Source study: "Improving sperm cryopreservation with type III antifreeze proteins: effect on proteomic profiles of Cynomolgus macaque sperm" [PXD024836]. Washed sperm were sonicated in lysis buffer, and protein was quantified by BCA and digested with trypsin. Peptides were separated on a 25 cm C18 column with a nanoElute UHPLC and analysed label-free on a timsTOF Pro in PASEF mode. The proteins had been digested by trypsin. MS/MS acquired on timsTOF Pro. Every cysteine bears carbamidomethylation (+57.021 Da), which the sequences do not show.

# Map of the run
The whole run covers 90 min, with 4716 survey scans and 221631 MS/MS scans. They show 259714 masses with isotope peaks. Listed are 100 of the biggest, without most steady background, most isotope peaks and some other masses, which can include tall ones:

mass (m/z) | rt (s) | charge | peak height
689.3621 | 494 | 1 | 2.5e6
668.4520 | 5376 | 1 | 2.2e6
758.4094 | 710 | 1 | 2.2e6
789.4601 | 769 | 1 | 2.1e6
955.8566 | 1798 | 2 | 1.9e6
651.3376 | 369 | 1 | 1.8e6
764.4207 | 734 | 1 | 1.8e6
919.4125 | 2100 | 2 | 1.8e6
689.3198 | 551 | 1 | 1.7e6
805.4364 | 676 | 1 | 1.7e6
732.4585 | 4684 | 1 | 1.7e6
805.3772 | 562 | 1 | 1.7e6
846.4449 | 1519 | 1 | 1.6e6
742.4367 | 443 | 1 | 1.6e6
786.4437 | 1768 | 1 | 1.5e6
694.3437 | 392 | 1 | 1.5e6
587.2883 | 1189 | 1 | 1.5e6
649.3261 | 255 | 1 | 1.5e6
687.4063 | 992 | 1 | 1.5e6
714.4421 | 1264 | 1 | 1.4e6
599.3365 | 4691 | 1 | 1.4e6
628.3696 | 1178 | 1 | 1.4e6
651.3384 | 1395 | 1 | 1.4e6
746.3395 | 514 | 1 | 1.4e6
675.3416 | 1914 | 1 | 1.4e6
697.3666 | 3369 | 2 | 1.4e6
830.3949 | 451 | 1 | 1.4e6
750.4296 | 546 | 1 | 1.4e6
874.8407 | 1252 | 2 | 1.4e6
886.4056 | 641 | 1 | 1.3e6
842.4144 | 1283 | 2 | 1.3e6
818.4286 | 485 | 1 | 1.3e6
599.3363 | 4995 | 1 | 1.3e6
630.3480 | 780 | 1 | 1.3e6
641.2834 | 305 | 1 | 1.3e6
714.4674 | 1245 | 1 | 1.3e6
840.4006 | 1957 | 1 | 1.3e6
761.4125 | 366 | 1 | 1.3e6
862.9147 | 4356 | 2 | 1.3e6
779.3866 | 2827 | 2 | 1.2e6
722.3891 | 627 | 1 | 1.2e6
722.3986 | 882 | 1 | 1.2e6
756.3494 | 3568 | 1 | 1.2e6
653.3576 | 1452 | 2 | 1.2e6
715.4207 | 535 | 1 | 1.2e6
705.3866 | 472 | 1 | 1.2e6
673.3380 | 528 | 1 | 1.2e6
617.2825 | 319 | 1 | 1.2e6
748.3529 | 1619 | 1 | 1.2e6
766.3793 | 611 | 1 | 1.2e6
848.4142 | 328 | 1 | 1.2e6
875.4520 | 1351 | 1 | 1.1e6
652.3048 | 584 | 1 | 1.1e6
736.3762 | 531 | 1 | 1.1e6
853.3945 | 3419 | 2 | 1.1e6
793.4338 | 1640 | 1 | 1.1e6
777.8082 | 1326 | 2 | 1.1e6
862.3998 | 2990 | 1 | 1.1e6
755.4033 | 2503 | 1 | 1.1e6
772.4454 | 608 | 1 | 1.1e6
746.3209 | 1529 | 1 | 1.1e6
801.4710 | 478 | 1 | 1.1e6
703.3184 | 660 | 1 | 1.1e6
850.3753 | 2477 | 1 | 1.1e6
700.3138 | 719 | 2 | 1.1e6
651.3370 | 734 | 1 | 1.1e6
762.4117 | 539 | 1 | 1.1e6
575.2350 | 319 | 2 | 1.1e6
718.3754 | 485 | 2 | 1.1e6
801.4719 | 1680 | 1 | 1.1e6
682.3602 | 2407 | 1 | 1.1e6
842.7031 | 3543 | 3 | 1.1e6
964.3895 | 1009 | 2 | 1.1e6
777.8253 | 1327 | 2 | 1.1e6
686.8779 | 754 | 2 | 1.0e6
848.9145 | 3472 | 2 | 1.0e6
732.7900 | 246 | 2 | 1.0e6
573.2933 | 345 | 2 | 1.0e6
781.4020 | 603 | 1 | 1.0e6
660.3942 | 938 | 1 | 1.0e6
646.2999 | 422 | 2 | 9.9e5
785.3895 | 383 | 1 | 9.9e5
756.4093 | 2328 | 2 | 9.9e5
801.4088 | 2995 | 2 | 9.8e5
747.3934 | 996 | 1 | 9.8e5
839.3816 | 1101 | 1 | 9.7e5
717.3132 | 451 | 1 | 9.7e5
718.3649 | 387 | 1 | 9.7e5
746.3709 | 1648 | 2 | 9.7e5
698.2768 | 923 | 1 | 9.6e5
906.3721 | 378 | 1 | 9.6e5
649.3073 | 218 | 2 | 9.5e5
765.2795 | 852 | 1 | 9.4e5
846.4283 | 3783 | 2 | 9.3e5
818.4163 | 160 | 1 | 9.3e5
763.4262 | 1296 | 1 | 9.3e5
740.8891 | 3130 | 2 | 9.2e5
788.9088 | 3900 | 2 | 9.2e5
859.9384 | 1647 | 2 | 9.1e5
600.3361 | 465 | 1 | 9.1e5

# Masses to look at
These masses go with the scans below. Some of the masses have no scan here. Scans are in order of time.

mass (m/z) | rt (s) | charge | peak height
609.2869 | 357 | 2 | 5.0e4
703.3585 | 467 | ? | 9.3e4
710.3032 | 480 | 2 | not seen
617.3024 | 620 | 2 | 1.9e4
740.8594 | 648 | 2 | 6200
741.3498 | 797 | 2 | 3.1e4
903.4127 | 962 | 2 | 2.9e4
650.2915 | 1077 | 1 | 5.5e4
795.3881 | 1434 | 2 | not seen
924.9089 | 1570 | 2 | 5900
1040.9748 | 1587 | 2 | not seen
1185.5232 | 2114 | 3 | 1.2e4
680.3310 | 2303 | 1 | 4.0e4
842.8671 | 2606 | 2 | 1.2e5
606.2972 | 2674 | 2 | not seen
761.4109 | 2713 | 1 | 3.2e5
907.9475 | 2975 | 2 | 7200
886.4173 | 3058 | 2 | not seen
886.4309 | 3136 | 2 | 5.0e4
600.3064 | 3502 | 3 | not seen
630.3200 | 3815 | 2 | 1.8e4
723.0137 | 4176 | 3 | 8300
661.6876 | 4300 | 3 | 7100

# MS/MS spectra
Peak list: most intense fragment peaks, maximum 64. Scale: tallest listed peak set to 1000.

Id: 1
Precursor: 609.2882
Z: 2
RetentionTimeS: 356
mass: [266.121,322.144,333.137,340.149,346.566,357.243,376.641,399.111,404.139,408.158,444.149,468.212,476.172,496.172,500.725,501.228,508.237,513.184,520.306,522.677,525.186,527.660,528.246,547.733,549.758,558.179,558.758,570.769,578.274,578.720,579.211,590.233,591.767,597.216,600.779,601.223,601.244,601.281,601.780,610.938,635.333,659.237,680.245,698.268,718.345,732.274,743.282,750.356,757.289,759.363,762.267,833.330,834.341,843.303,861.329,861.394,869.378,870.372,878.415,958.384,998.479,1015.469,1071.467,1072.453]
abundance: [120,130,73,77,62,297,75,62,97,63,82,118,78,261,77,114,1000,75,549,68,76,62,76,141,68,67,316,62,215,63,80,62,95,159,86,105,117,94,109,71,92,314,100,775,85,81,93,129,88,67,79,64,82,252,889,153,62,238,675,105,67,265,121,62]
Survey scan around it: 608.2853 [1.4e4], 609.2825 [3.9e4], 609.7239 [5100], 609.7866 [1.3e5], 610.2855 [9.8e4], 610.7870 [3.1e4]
Peptide call: TTHQDDYPIK
Assignment confidence: 0.99
Next best: none close
What each peak is: 357.243 -> y3; 520.306 -> y4; 635.333 -> y5; 750.356 -> y6; 878.415 -> y7; 1015.469 -> y8; 508.237 -> y8^2+; 558.758 -> y9^2+; 468.212 -> b4; 698.268 -> b6; 861.329 -> b7; 958.384 -> b8; 1071.467 -> b9; 861.394 -> y7-NH3; 549.758 -> y9-H2O^2+; 322.144 -> b3-H2O; 680.245 -> b6-H2O; 843.303 -> b7-H2O; 833.330 -> a7; 600.779 -> prec-NH3^2+; 266.121 -> int HQ; 496.172 -> int HQDD; 601.281 -> prec-NH3^2+ M+1; 601.780 -> prec-NH3^2+ M+2

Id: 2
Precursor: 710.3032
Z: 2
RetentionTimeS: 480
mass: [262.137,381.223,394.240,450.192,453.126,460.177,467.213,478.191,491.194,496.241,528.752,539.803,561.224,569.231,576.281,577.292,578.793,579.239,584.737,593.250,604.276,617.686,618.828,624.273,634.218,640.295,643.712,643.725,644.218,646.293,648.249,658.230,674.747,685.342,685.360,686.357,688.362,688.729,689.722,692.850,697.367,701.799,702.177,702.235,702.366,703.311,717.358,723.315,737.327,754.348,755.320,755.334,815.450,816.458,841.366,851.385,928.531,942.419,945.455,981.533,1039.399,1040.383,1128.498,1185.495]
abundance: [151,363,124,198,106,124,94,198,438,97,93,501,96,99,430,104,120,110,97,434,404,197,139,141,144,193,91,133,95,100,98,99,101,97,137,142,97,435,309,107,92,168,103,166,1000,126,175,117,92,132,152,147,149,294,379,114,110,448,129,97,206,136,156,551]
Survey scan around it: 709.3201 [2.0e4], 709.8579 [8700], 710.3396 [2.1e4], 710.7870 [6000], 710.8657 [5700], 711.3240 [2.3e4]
Peptide call: SFGGETSNSGDPHK
Assignment confidence: 0.99
Next best: none close
What each peak is: 381.223 -> y3; 496.241 -> y4; 640.295 -> y6; 754.348 -> y7; 841.366 -> y8; 942.419 -> y9; 1128.498 -> y11; 1185.495 -> y12; 593.250 -> y12^2+; 478.191 -> b5; 579.239 -> b6; 1039.399 -> b11; 737.327 -> y7-NH3; 584.737 -> y12-NH3^2+; 460.177 -> b5-H2O; 561.224 -> b6-H2O; 648.249 -> b7-H2O; 701.799 -> prec-NH3^2+

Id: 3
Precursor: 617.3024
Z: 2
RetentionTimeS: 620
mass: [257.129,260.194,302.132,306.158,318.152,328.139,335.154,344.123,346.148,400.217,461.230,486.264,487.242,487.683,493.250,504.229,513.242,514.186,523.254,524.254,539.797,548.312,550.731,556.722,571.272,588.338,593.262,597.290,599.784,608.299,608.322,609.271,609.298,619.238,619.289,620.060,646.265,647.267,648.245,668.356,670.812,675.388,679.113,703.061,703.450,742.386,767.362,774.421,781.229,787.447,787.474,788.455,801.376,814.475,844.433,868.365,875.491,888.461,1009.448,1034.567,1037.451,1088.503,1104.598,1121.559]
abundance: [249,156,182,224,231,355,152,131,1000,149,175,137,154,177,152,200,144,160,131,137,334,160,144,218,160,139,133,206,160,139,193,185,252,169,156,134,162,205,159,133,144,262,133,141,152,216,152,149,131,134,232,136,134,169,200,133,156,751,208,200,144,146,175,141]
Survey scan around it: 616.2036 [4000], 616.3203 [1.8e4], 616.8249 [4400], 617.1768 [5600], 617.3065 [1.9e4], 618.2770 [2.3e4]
Peptide call: unknown

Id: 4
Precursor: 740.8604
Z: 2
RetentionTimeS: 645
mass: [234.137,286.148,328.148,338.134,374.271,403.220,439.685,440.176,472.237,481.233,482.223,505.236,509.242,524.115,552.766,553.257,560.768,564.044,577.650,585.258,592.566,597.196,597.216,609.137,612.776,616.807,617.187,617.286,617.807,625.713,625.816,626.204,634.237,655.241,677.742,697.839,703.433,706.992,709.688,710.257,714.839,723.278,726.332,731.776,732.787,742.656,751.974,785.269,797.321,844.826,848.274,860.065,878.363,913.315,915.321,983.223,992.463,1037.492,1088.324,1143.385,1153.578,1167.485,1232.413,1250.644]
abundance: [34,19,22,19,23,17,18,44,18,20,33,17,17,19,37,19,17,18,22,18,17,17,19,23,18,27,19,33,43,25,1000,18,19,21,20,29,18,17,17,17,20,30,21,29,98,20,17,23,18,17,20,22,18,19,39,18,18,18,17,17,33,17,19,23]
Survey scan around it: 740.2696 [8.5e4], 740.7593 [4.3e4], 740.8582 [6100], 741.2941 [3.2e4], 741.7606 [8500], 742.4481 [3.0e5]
Peptide call: TEPPSTNHEDILK
Assignment confidence: 0.50
Next best: none close
What each peak is: 1153.578 -> y10; 1250.644 -> y11; 625.816 -> y11^2+; 328.148 -> b3; 616.807 -> y11-H2O^2+

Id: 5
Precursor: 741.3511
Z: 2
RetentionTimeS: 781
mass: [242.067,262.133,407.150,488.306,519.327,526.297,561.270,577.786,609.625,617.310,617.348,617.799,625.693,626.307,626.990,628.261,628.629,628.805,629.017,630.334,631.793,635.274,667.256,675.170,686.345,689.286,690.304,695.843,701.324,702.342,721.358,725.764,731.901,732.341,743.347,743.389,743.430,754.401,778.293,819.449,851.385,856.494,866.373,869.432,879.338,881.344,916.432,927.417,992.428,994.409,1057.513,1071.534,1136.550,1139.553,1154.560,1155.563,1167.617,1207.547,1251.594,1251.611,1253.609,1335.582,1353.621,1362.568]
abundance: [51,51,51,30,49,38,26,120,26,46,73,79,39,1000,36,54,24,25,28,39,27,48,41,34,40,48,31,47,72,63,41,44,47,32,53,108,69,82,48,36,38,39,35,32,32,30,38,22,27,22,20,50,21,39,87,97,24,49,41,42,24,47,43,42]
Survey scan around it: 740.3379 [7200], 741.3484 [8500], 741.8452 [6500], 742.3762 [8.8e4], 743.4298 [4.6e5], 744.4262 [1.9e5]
Peptide call: TEPPSTN[+0.9840]HEDILK
Assignment confidence: 0.99
Next best: none close
What each peak is: 488.306 -> y4; 617.348 -> y5; 754.401 -> y6; 869.432 -> y7; 1057.513 -> y9; 1154.560 -> y10; 577.786 -> y10^2+; 1251.611 -> y11; 626.307 -> y11^2+; 994.409 -> b9; 1335.582 -> b12; 1136.550 -> y10-H2O; 617.310 -> y11-H2O^2+; 617.799 -> y11-NH3^2+; 732.341 -> prec-H2O^2+; 635.274 -> int PPSTN[+0.9840]H; 1155.563 -> y10 M+1

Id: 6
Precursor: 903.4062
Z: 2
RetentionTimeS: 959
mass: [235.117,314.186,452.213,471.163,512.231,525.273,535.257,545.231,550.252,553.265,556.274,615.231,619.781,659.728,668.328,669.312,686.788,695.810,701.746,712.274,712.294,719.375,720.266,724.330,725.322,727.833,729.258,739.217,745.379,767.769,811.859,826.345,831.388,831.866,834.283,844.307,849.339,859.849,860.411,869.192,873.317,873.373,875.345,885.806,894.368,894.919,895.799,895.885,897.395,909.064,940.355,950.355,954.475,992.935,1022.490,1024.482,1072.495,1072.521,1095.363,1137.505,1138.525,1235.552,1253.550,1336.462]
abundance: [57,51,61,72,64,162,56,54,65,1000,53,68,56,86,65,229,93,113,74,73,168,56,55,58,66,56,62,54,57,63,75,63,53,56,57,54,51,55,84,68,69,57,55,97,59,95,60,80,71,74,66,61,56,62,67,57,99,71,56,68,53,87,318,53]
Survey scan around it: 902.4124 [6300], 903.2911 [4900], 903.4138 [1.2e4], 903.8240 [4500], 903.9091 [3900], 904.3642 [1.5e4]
Peptide call: SGTLGHPGSLDDTTYER
Assignment confidence: 0.99
Next best: none close
What each peak is: 669.312 -> y5; 550.252 -> y9^2+; 1253.550 -> y11; 695.810 -> y12^2+; 724.330 -> y13^2+; 831.388 -> y15^2+; 553.265 -> b6; 1022.490 -> b11; 1137.505 -> b12; 619.781 -> b13^2+; 1235.552 -> y11-H2O; 535.257 -> b6-H2O; 525.273 -> a6; 894.919 -> prec-NH3^2+

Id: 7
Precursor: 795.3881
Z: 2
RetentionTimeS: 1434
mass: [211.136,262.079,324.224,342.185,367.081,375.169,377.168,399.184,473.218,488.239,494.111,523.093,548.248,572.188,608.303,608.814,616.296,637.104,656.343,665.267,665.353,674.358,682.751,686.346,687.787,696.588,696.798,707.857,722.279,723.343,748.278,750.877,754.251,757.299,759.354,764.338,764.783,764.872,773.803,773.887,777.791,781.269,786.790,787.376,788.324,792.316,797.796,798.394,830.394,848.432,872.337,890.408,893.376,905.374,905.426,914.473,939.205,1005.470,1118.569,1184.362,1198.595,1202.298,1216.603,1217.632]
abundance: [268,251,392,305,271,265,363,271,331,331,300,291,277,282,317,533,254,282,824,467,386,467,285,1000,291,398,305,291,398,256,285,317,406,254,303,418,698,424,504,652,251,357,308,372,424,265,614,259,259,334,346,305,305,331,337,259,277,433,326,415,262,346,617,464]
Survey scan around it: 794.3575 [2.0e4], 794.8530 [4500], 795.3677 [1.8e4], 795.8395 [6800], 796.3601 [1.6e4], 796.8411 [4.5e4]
Peptide call: CTLPLTGK[+43.0058]QCVNR
Assignment confidence: 0.40
Next best: none close
What each peak is: 1005.470 -> y8; 1118.569 -> y9; 375.169 -> b3; 686.346 -> b6; 914.473 -> b8; 830.394 -> y6-NH3; 1198.595 -> y10-NH3; 656.343 -> y11-NH3^2+

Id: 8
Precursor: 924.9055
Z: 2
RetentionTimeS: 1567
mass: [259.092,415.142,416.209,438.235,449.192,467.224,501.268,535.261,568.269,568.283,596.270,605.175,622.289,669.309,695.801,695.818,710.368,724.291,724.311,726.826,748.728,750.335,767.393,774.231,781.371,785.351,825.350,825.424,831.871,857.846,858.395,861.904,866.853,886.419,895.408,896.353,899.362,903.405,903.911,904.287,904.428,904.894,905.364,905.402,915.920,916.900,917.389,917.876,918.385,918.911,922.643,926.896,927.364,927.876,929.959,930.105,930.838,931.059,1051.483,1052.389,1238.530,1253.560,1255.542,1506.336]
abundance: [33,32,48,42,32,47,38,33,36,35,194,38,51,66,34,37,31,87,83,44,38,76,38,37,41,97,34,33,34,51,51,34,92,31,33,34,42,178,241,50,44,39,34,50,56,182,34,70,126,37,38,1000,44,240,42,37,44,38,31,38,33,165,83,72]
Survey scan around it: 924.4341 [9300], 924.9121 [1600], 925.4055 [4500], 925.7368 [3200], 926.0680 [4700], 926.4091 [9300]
Peptide call: [+43.0058]-SGTLGHPGSLDDTTYER
Assignment confidence: 0.35
Next best: none close
What each peak is: 467.224 -> y3; 568.269 -> y4; 669.309 -> y5; 899.362 -> y7; 1253.560 -> y11; 695.818 -> y12^2+; 724.311 -> y13^2+; 596.270 -> b6; 750.335 -> b8; 568.283 -> a6; 915.920 -> prec-H2O^2+

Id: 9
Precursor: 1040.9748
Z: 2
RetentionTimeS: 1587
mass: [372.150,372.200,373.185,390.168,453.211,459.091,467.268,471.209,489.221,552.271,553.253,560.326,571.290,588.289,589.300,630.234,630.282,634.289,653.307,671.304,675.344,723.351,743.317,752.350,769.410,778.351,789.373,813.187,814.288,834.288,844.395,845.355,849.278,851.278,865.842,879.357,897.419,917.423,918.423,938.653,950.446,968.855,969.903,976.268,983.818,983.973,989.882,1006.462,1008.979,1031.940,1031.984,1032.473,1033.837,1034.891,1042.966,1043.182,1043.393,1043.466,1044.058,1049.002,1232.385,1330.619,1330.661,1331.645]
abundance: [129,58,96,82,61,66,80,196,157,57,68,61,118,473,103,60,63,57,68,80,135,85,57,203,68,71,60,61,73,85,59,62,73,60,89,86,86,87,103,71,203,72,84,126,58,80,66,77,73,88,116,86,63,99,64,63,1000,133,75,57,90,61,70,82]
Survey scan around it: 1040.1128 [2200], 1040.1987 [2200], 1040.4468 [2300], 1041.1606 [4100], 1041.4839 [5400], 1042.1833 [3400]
Peptide call: NSTSVVYQADVQDN[+0.9840]GINQK
Assignment confidence: 0.30
Next best: none close
What each peak is: 789.373 -> y7; 917.423 -> y8; 1330.619 -> y12; 983.973 -> y18^2+; 390.168 -> b4; 489.221 -> b5; 588.289 -> b6; 950.446 -> b9; 372.150 -> b4-H2O; 471.209 -> b5-H2O; 1031.984 -> prec-H2O^2+; 1032.473 -> prec-NH3^2+

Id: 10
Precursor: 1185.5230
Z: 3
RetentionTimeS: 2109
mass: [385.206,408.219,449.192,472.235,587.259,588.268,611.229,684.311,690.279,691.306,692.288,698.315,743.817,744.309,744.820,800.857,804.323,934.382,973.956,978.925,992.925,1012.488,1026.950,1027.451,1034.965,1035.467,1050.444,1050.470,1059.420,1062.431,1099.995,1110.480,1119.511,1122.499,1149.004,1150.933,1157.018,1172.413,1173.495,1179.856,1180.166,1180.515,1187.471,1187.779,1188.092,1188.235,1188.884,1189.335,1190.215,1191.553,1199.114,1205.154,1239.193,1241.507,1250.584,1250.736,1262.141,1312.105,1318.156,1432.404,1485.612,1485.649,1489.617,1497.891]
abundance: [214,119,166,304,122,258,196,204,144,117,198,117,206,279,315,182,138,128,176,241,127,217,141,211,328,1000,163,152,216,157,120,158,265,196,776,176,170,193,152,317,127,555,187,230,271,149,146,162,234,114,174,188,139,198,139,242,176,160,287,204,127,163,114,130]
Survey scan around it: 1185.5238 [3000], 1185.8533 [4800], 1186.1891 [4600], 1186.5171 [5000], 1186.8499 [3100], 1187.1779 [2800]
Peptide call: DKDIDPSCQSLPVDEQQIPAEQQENPSGNCR
Assignment confidence: 0.90
Next best: none close
What each peak is: 449.192 -> y3; 690.279 -> y6; 804.323 -> y7; 743.817 -> y13^2+; 992.925 -> y17^2+; 1050.444 -> y18^2+; 1099.995 -> y19^2+; 472.235 -> b4; 587.259 -> b5; 684.311 -> b6; 1059.420 -> b9; 1034.965 -> b18^2+; 1110.480 -> b20-NH3^2+; 1179.856 -> prec-NH3^3+

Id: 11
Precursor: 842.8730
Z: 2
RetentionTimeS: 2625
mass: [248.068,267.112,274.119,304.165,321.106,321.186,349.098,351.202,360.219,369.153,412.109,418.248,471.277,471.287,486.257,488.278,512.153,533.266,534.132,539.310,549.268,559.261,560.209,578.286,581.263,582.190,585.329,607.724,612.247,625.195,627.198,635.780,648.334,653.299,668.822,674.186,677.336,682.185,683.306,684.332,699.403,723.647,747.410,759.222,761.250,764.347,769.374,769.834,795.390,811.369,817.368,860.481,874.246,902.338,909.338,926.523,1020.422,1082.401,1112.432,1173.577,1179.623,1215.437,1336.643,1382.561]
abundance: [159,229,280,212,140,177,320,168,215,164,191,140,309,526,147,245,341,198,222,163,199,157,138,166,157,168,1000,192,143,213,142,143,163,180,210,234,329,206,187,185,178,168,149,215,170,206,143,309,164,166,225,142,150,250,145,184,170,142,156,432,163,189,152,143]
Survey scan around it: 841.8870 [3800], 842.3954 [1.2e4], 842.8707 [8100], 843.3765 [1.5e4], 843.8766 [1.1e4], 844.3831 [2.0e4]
Peptide call: CGMYCSDLLNPNLK
Assignment confidence: 0.80
Next best: none close
What each peak is: 471.287 -> y4; 585.329 -> y5; 926.523 -> y8; 1173.577 -> y10; 1336.643 -> y11; 668.822 -> y11^2+; 349.098 -> b3; 512.153 -> b4; 759.222 -> b6; 874.246 -> b7; 578.286 -> y10-H2O^2+; 1082.401 -> b9-H2O; 321.106 -> a3

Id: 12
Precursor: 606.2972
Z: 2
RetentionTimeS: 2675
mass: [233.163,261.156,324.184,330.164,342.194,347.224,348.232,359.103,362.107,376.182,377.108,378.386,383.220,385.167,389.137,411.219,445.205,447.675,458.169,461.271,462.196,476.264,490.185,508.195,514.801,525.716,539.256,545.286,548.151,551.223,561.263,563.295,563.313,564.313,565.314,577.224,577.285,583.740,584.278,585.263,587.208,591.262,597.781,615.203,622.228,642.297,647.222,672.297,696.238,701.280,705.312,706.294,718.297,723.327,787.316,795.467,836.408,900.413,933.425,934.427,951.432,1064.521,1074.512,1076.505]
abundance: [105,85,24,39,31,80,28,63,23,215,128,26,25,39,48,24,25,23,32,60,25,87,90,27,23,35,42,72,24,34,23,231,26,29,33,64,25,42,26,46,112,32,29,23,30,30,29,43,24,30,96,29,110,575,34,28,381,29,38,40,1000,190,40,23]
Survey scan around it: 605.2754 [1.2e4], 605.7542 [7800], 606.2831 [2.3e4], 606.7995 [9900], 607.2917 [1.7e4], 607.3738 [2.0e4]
Peptide call: FLDICSELSK
Assignment confidence: 0.99
Next best: none close
What each peak is: 347.224 -> y3; 476.264 -> y4; 563.295 -> y5; 723.327 -> y6; 836.408 -> y7; 951.432 -> y8; 1064.521 -> y9; 261.156 -> b2; 376.182 -> b3; 545.286 -> y5-H2O; 705.312 -> y6-H2O; 706.294 -> y6-NH3; 933.425 -> y8-H2O; 233.163 -> a2; 597.781 -> prec-NH3^2+; 330.164 -> int SEL; 377.108 -> int CSE; 934.427 -> y8-H2O M+1

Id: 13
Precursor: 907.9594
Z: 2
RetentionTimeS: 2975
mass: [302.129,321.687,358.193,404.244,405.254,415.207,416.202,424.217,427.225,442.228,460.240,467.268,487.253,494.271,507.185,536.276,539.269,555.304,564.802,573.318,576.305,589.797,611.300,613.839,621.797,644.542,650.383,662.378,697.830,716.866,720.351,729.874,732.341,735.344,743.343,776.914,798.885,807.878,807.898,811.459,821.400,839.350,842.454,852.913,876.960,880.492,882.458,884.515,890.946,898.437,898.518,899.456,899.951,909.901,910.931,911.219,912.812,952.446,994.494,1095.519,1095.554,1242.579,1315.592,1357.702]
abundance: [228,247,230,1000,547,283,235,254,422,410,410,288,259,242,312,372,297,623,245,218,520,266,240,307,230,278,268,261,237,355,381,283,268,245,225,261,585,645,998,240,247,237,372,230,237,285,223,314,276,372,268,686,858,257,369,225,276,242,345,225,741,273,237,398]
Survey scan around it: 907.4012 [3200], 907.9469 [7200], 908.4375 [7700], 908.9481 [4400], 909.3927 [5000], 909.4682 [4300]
Peptide call: SITGTLM[+15.9949]TDTQFVSAVK
Assignment confidence: 0.80
Next best: none close
What each peak is: 404.244 -> y4; 650.383 -> y6; 994.494 -> y9; 1095.554 -> y10; 1242.579 -> y11; 621.797 -> y11^2+; 807.898 -> y15^2+; 460.240 -> b5; 573.318 -> b6; 720.351 -> b7; 821.400 -> b8; 539.269 -> y10-H2O^2+; 589.797 -> y11-CH4SO^2+; 798.885 -> y15-H2O^2+; 442.228 -> b5-H2O; 555.304 -> b6-H2O

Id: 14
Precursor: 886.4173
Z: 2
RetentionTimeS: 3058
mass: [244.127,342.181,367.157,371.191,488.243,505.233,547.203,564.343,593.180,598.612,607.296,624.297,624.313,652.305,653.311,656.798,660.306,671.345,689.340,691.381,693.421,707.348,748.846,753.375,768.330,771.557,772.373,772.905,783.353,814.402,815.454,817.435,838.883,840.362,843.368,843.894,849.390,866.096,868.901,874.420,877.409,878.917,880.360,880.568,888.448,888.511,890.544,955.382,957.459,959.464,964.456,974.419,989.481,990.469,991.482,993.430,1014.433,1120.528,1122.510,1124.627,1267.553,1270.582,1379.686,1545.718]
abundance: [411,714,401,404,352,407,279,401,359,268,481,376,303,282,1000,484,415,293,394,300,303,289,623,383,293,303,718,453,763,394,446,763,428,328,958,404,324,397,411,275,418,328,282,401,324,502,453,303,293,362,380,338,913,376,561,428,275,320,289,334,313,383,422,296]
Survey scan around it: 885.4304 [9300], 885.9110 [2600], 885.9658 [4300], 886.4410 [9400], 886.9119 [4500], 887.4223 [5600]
Peptide call: PMLYFMGDKDGQLEK
Assignment confidence: 0.99
Next best: none close
What each peak is: 689.340 -> y6; 817.435 -> y7; 989.481 -> y9; 1120.528 -> y10; 772.373 -> y13^2+; 342.181 -> b3; 652.305 -> b5; 783.353 -> b6; 840.362 -> b7; 955.382 -> b8; 748.846 -> b13^2+; 671.345 -> y6-H2O; 624.313 -> a5; 877.409 -> prec-H2O^2+; 371.191 -> int QLE

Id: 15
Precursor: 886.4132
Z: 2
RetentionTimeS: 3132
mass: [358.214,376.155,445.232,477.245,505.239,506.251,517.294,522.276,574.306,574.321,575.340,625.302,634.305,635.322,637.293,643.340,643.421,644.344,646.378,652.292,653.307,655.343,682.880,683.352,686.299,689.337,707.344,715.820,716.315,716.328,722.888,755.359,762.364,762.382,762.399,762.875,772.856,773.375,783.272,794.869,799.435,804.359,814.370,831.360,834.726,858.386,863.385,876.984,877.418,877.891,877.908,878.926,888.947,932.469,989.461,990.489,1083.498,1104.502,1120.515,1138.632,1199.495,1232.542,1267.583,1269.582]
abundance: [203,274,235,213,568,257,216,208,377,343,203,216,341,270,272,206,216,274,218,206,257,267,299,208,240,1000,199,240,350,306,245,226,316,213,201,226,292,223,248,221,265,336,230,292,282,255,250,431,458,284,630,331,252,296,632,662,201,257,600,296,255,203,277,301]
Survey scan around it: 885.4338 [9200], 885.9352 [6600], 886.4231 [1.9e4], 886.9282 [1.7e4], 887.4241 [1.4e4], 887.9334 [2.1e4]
Peptide call: unassigned

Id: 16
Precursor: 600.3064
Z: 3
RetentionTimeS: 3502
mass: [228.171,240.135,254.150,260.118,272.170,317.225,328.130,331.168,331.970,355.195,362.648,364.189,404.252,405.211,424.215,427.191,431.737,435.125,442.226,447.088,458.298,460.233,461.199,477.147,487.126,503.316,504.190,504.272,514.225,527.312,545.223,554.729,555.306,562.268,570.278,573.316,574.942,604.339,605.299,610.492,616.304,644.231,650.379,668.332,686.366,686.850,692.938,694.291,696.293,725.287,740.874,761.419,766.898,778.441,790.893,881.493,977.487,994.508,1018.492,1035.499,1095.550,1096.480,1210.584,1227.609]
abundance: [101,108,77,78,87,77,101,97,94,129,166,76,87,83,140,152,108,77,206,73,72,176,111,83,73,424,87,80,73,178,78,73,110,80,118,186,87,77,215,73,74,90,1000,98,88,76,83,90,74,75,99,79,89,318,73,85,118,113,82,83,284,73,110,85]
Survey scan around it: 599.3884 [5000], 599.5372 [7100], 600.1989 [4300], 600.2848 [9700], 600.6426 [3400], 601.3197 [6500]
Peptide call: SITGTLMTDTQFVSAVK
Assignment confidence: 0.99
Next best: none close
What each peak is: 404.252 -> y4; 503.316 -> y5; 650.379 -> y6; 778.441 -> y7; 994.508 -> y9; 1095.550 -> y10; 460.233 -> b5; 573.316 -> b6; 761.419 -> y7-NH3; 431.737 -> y8-NH3^2+; 977.487 -> y9-NH3; 605.299 -> y11-NH3^2+; 740.874 -> y14-NH3^2+; 790.893 -> y15-H2O^2+; 442.226 -> b5-H2O; 555.306 -> b6-H2O; 405.211 -> int FVSA; 461.199 -> int LMTD

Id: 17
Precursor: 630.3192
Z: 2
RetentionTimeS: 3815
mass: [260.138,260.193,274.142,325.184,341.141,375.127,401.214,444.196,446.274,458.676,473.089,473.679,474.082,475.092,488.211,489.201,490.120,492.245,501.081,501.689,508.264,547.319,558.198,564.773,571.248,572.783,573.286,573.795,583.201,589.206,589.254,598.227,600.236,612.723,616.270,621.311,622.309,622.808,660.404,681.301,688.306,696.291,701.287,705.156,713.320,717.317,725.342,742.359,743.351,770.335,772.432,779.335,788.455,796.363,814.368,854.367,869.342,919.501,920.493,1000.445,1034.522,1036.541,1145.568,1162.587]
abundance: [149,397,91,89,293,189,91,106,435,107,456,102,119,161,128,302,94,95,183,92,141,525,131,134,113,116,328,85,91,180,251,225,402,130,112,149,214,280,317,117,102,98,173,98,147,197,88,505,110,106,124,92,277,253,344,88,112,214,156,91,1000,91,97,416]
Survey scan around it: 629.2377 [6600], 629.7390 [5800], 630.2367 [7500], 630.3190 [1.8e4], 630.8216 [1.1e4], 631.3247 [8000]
Peptide call: PQDMQLTWLK
Assignment confidence: 0.99
Next best: none close
What each peak is: 260.193 -> y2; 446.274 -> y3; 547.319 -> y4; 660.404 -> y5; 788.455 -> y6; 919.501 -> y7; 1034.522 -> y8; 1162.587 -> y9; 341.141 -> b3; 600.236 -> b5; 713.320 -> b6; 814.368 -> b7; 1000.445 -> b8; 1145.568 -> y9-NH3; 572.783 -> y9-H2O^2+; 573.286 -> y9-NH3^2+; 583.201 -> b5-NH3; 696.291 -> b6-NH3; 796.363 -> b7-H2O; 621.311 -> prec-H2O^2+; 375.127 -> int QDM; 401.214 -> int LTW; 488.211 -> int DMQL

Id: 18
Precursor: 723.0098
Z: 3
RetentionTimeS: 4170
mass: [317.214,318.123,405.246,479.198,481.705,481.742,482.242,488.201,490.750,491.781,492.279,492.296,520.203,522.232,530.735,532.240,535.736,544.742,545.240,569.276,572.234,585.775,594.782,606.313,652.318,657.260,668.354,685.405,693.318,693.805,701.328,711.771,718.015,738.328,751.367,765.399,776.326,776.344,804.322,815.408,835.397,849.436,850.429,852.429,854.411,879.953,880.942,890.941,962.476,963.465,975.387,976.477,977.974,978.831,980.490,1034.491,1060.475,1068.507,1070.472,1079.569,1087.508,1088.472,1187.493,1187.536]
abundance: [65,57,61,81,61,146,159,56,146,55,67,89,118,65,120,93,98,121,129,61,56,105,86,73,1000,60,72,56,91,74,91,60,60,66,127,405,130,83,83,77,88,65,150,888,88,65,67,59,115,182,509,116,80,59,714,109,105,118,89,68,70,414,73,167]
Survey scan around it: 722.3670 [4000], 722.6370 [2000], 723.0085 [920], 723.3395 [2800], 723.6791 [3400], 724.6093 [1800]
Peptide call: TDTAMHFGNLVQSICFLGR
Assignment confidence: 0.99
Next best: none close
What each peak is: 492.296 -> y4; 652.318 -> y5; 765.399 -> y6; 852.429 -> y7; 980.490 -> y8; 490.750 -> y8^2+; 1079.569 -> y9; 318.123 -> b3; 520.203 -> b5; 657.260 -> b6; 804.322 -> b7; 975.387 -> b9; 488.201 -> b9^2+; 1088.472 -> b10; 544.742 -> b10^2+; 1187.536 -> b11; 835.397 -> y7-NH3; 962.476 -> y8-H2O; 963.465 -> y8-NH3; 481.742 -> y8-H2O^2+; 482.242 -> y8-NH3^2+; 815.408 -> y14-H2O^2+; 880.942 -> y15-H2O^2+; 479.198 -> b9-H2O^2+; 1070.472 -> b10-H2O; 535.736 -> b10-H2O^2+; 693.318 -> b13-NH3^2+; 1060.475 -> a10; 545.240 -> b10^2+ M+1

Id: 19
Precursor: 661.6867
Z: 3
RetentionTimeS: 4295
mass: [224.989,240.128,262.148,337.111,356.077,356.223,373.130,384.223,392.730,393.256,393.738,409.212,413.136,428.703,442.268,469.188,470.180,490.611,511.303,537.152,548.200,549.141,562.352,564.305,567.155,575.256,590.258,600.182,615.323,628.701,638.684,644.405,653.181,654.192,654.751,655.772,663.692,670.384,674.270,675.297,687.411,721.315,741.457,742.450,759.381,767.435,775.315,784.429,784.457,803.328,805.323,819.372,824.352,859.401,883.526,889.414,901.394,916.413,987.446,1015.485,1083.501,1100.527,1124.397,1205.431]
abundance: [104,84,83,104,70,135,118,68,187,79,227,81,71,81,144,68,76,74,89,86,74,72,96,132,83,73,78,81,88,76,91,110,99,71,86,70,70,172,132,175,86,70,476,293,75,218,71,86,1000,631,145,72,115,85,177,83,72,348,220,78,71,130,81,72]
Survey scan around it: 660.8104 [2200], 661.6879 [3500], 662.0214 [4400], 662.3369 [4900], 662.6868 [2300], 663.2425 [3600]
Peptide call: ALPFWNEEIVPQIK[+43.0058]AGK
Assignment confidence: 0.25
Next best: ALPFWNEEIVPQIKAGK[+43.0058], 0.15
Same sequence; the site is what is uncertain.
What each peak is for the first candidate: 687.411 -> y6; 784.457 -> y7; 392.730 -> y7^2+; 883.526 -> y8; 442.268 -> y8^2+; 615.323 -> b5; 987.446 -> b8; 1100.527 -> b9; 670.384 -> y6-NH3; 767.435 -> y7-NH3; 384.223 -> y7-NH3^2+; 1083.501 -> b9-NH3; 356.223 -> int IK[+43.0058]A; 373.130 -> int NEE; 803.328 -> int PFWNEE

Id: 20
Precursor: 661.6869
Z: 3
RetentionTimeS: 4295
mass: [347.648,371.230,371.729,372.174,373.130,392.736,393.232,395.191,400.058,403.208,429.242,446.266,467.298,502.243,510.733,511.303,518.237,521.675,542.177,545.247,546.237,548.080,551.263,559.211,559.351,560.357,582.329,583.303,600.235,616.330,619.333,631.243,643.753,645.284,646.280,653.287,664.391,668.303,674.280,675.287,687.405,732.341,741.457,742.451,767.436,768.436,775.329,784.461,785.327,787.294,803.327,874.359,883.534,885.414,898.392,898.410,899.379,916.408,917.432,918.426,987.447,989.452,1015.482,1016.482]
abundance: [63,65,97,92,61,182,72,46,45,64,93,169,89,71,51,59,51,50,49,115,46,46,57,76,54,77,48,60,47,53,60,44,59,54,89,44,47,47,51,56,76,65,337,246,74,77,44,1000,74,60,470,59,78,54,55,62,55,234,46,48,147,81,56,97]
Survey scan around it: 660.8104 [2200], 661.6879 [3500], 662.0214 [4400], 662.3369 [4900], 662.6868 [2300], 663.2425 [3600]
Peptide call: ALPFWNEEIVPQIK[+43.0058]AGK
Assignment confidence: 0.35
Next best: none close
What each peak is: 446.266 -> y4; 559.351 -> y5; 687.405 -> y6; 784.461 -> y7; 392.736 -> y7^2+; 883.534 -> y8; 429.242 -> b4; 987.447 -> b8; 767.436 -> y7-NH3; 619.333 -> y11-NH3^2+; 372.174 -> int EEI; 373.130 -> int NEE; 545.247 -> int PFWN; 559.211 -> int WNEE; 803.327 -> int PFWNEE

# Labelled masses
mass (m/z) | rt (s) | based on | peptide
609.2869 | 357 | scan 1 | TTHQDDYPIK
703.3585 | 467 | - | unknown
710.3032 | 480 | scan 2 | SFGGETSNSGDPHK
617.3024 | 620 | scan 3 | unknown
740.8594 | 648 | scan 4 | TEPPSTNHEDILK (only a guess)
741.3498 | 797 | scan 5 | TEPPSTN[+0.9840]HEDILK
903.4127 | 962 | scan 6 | SGTLGHPGSLDDTTYER
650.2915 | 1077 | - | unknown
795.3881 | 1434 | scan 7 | CTLPLTGK[+43.0058]QCVNR (only a guess)
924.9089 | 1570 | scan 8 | [+43.0058]-SGTLGHPGSLDDTTYER (only a guess)
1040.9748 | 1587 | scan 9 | NSTSVVYQADVQDN[+0.9840]GINQK (only a guess)
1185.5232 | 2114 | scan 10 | DKDIDPSCQSLPVDEQQIPAEQQENPSGNCR
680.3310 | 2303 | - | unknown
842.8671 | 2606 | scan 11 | CGMYCSDLLNPNLK (uncertain)
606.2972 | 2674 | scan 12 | FLDICSELSK
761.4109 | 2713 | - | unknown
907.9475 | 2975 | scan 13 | SITGTLM[+15.9949]TDTQFVSAVK (uncertain)
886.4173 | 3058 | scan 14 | PMLYFMGDKDGQLEK
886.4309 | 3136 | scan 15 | unknown
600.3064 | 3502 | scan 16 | SITGTLMTDTQFVSAVK
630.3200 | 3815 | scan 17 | PQDMQLTWLK
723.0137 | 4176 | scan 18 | TDTAMHFGNLVQSICFLGR
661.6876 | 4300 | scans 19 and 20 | ALPFWNEEIVPQIK[+43.0058]AGK (only a guess)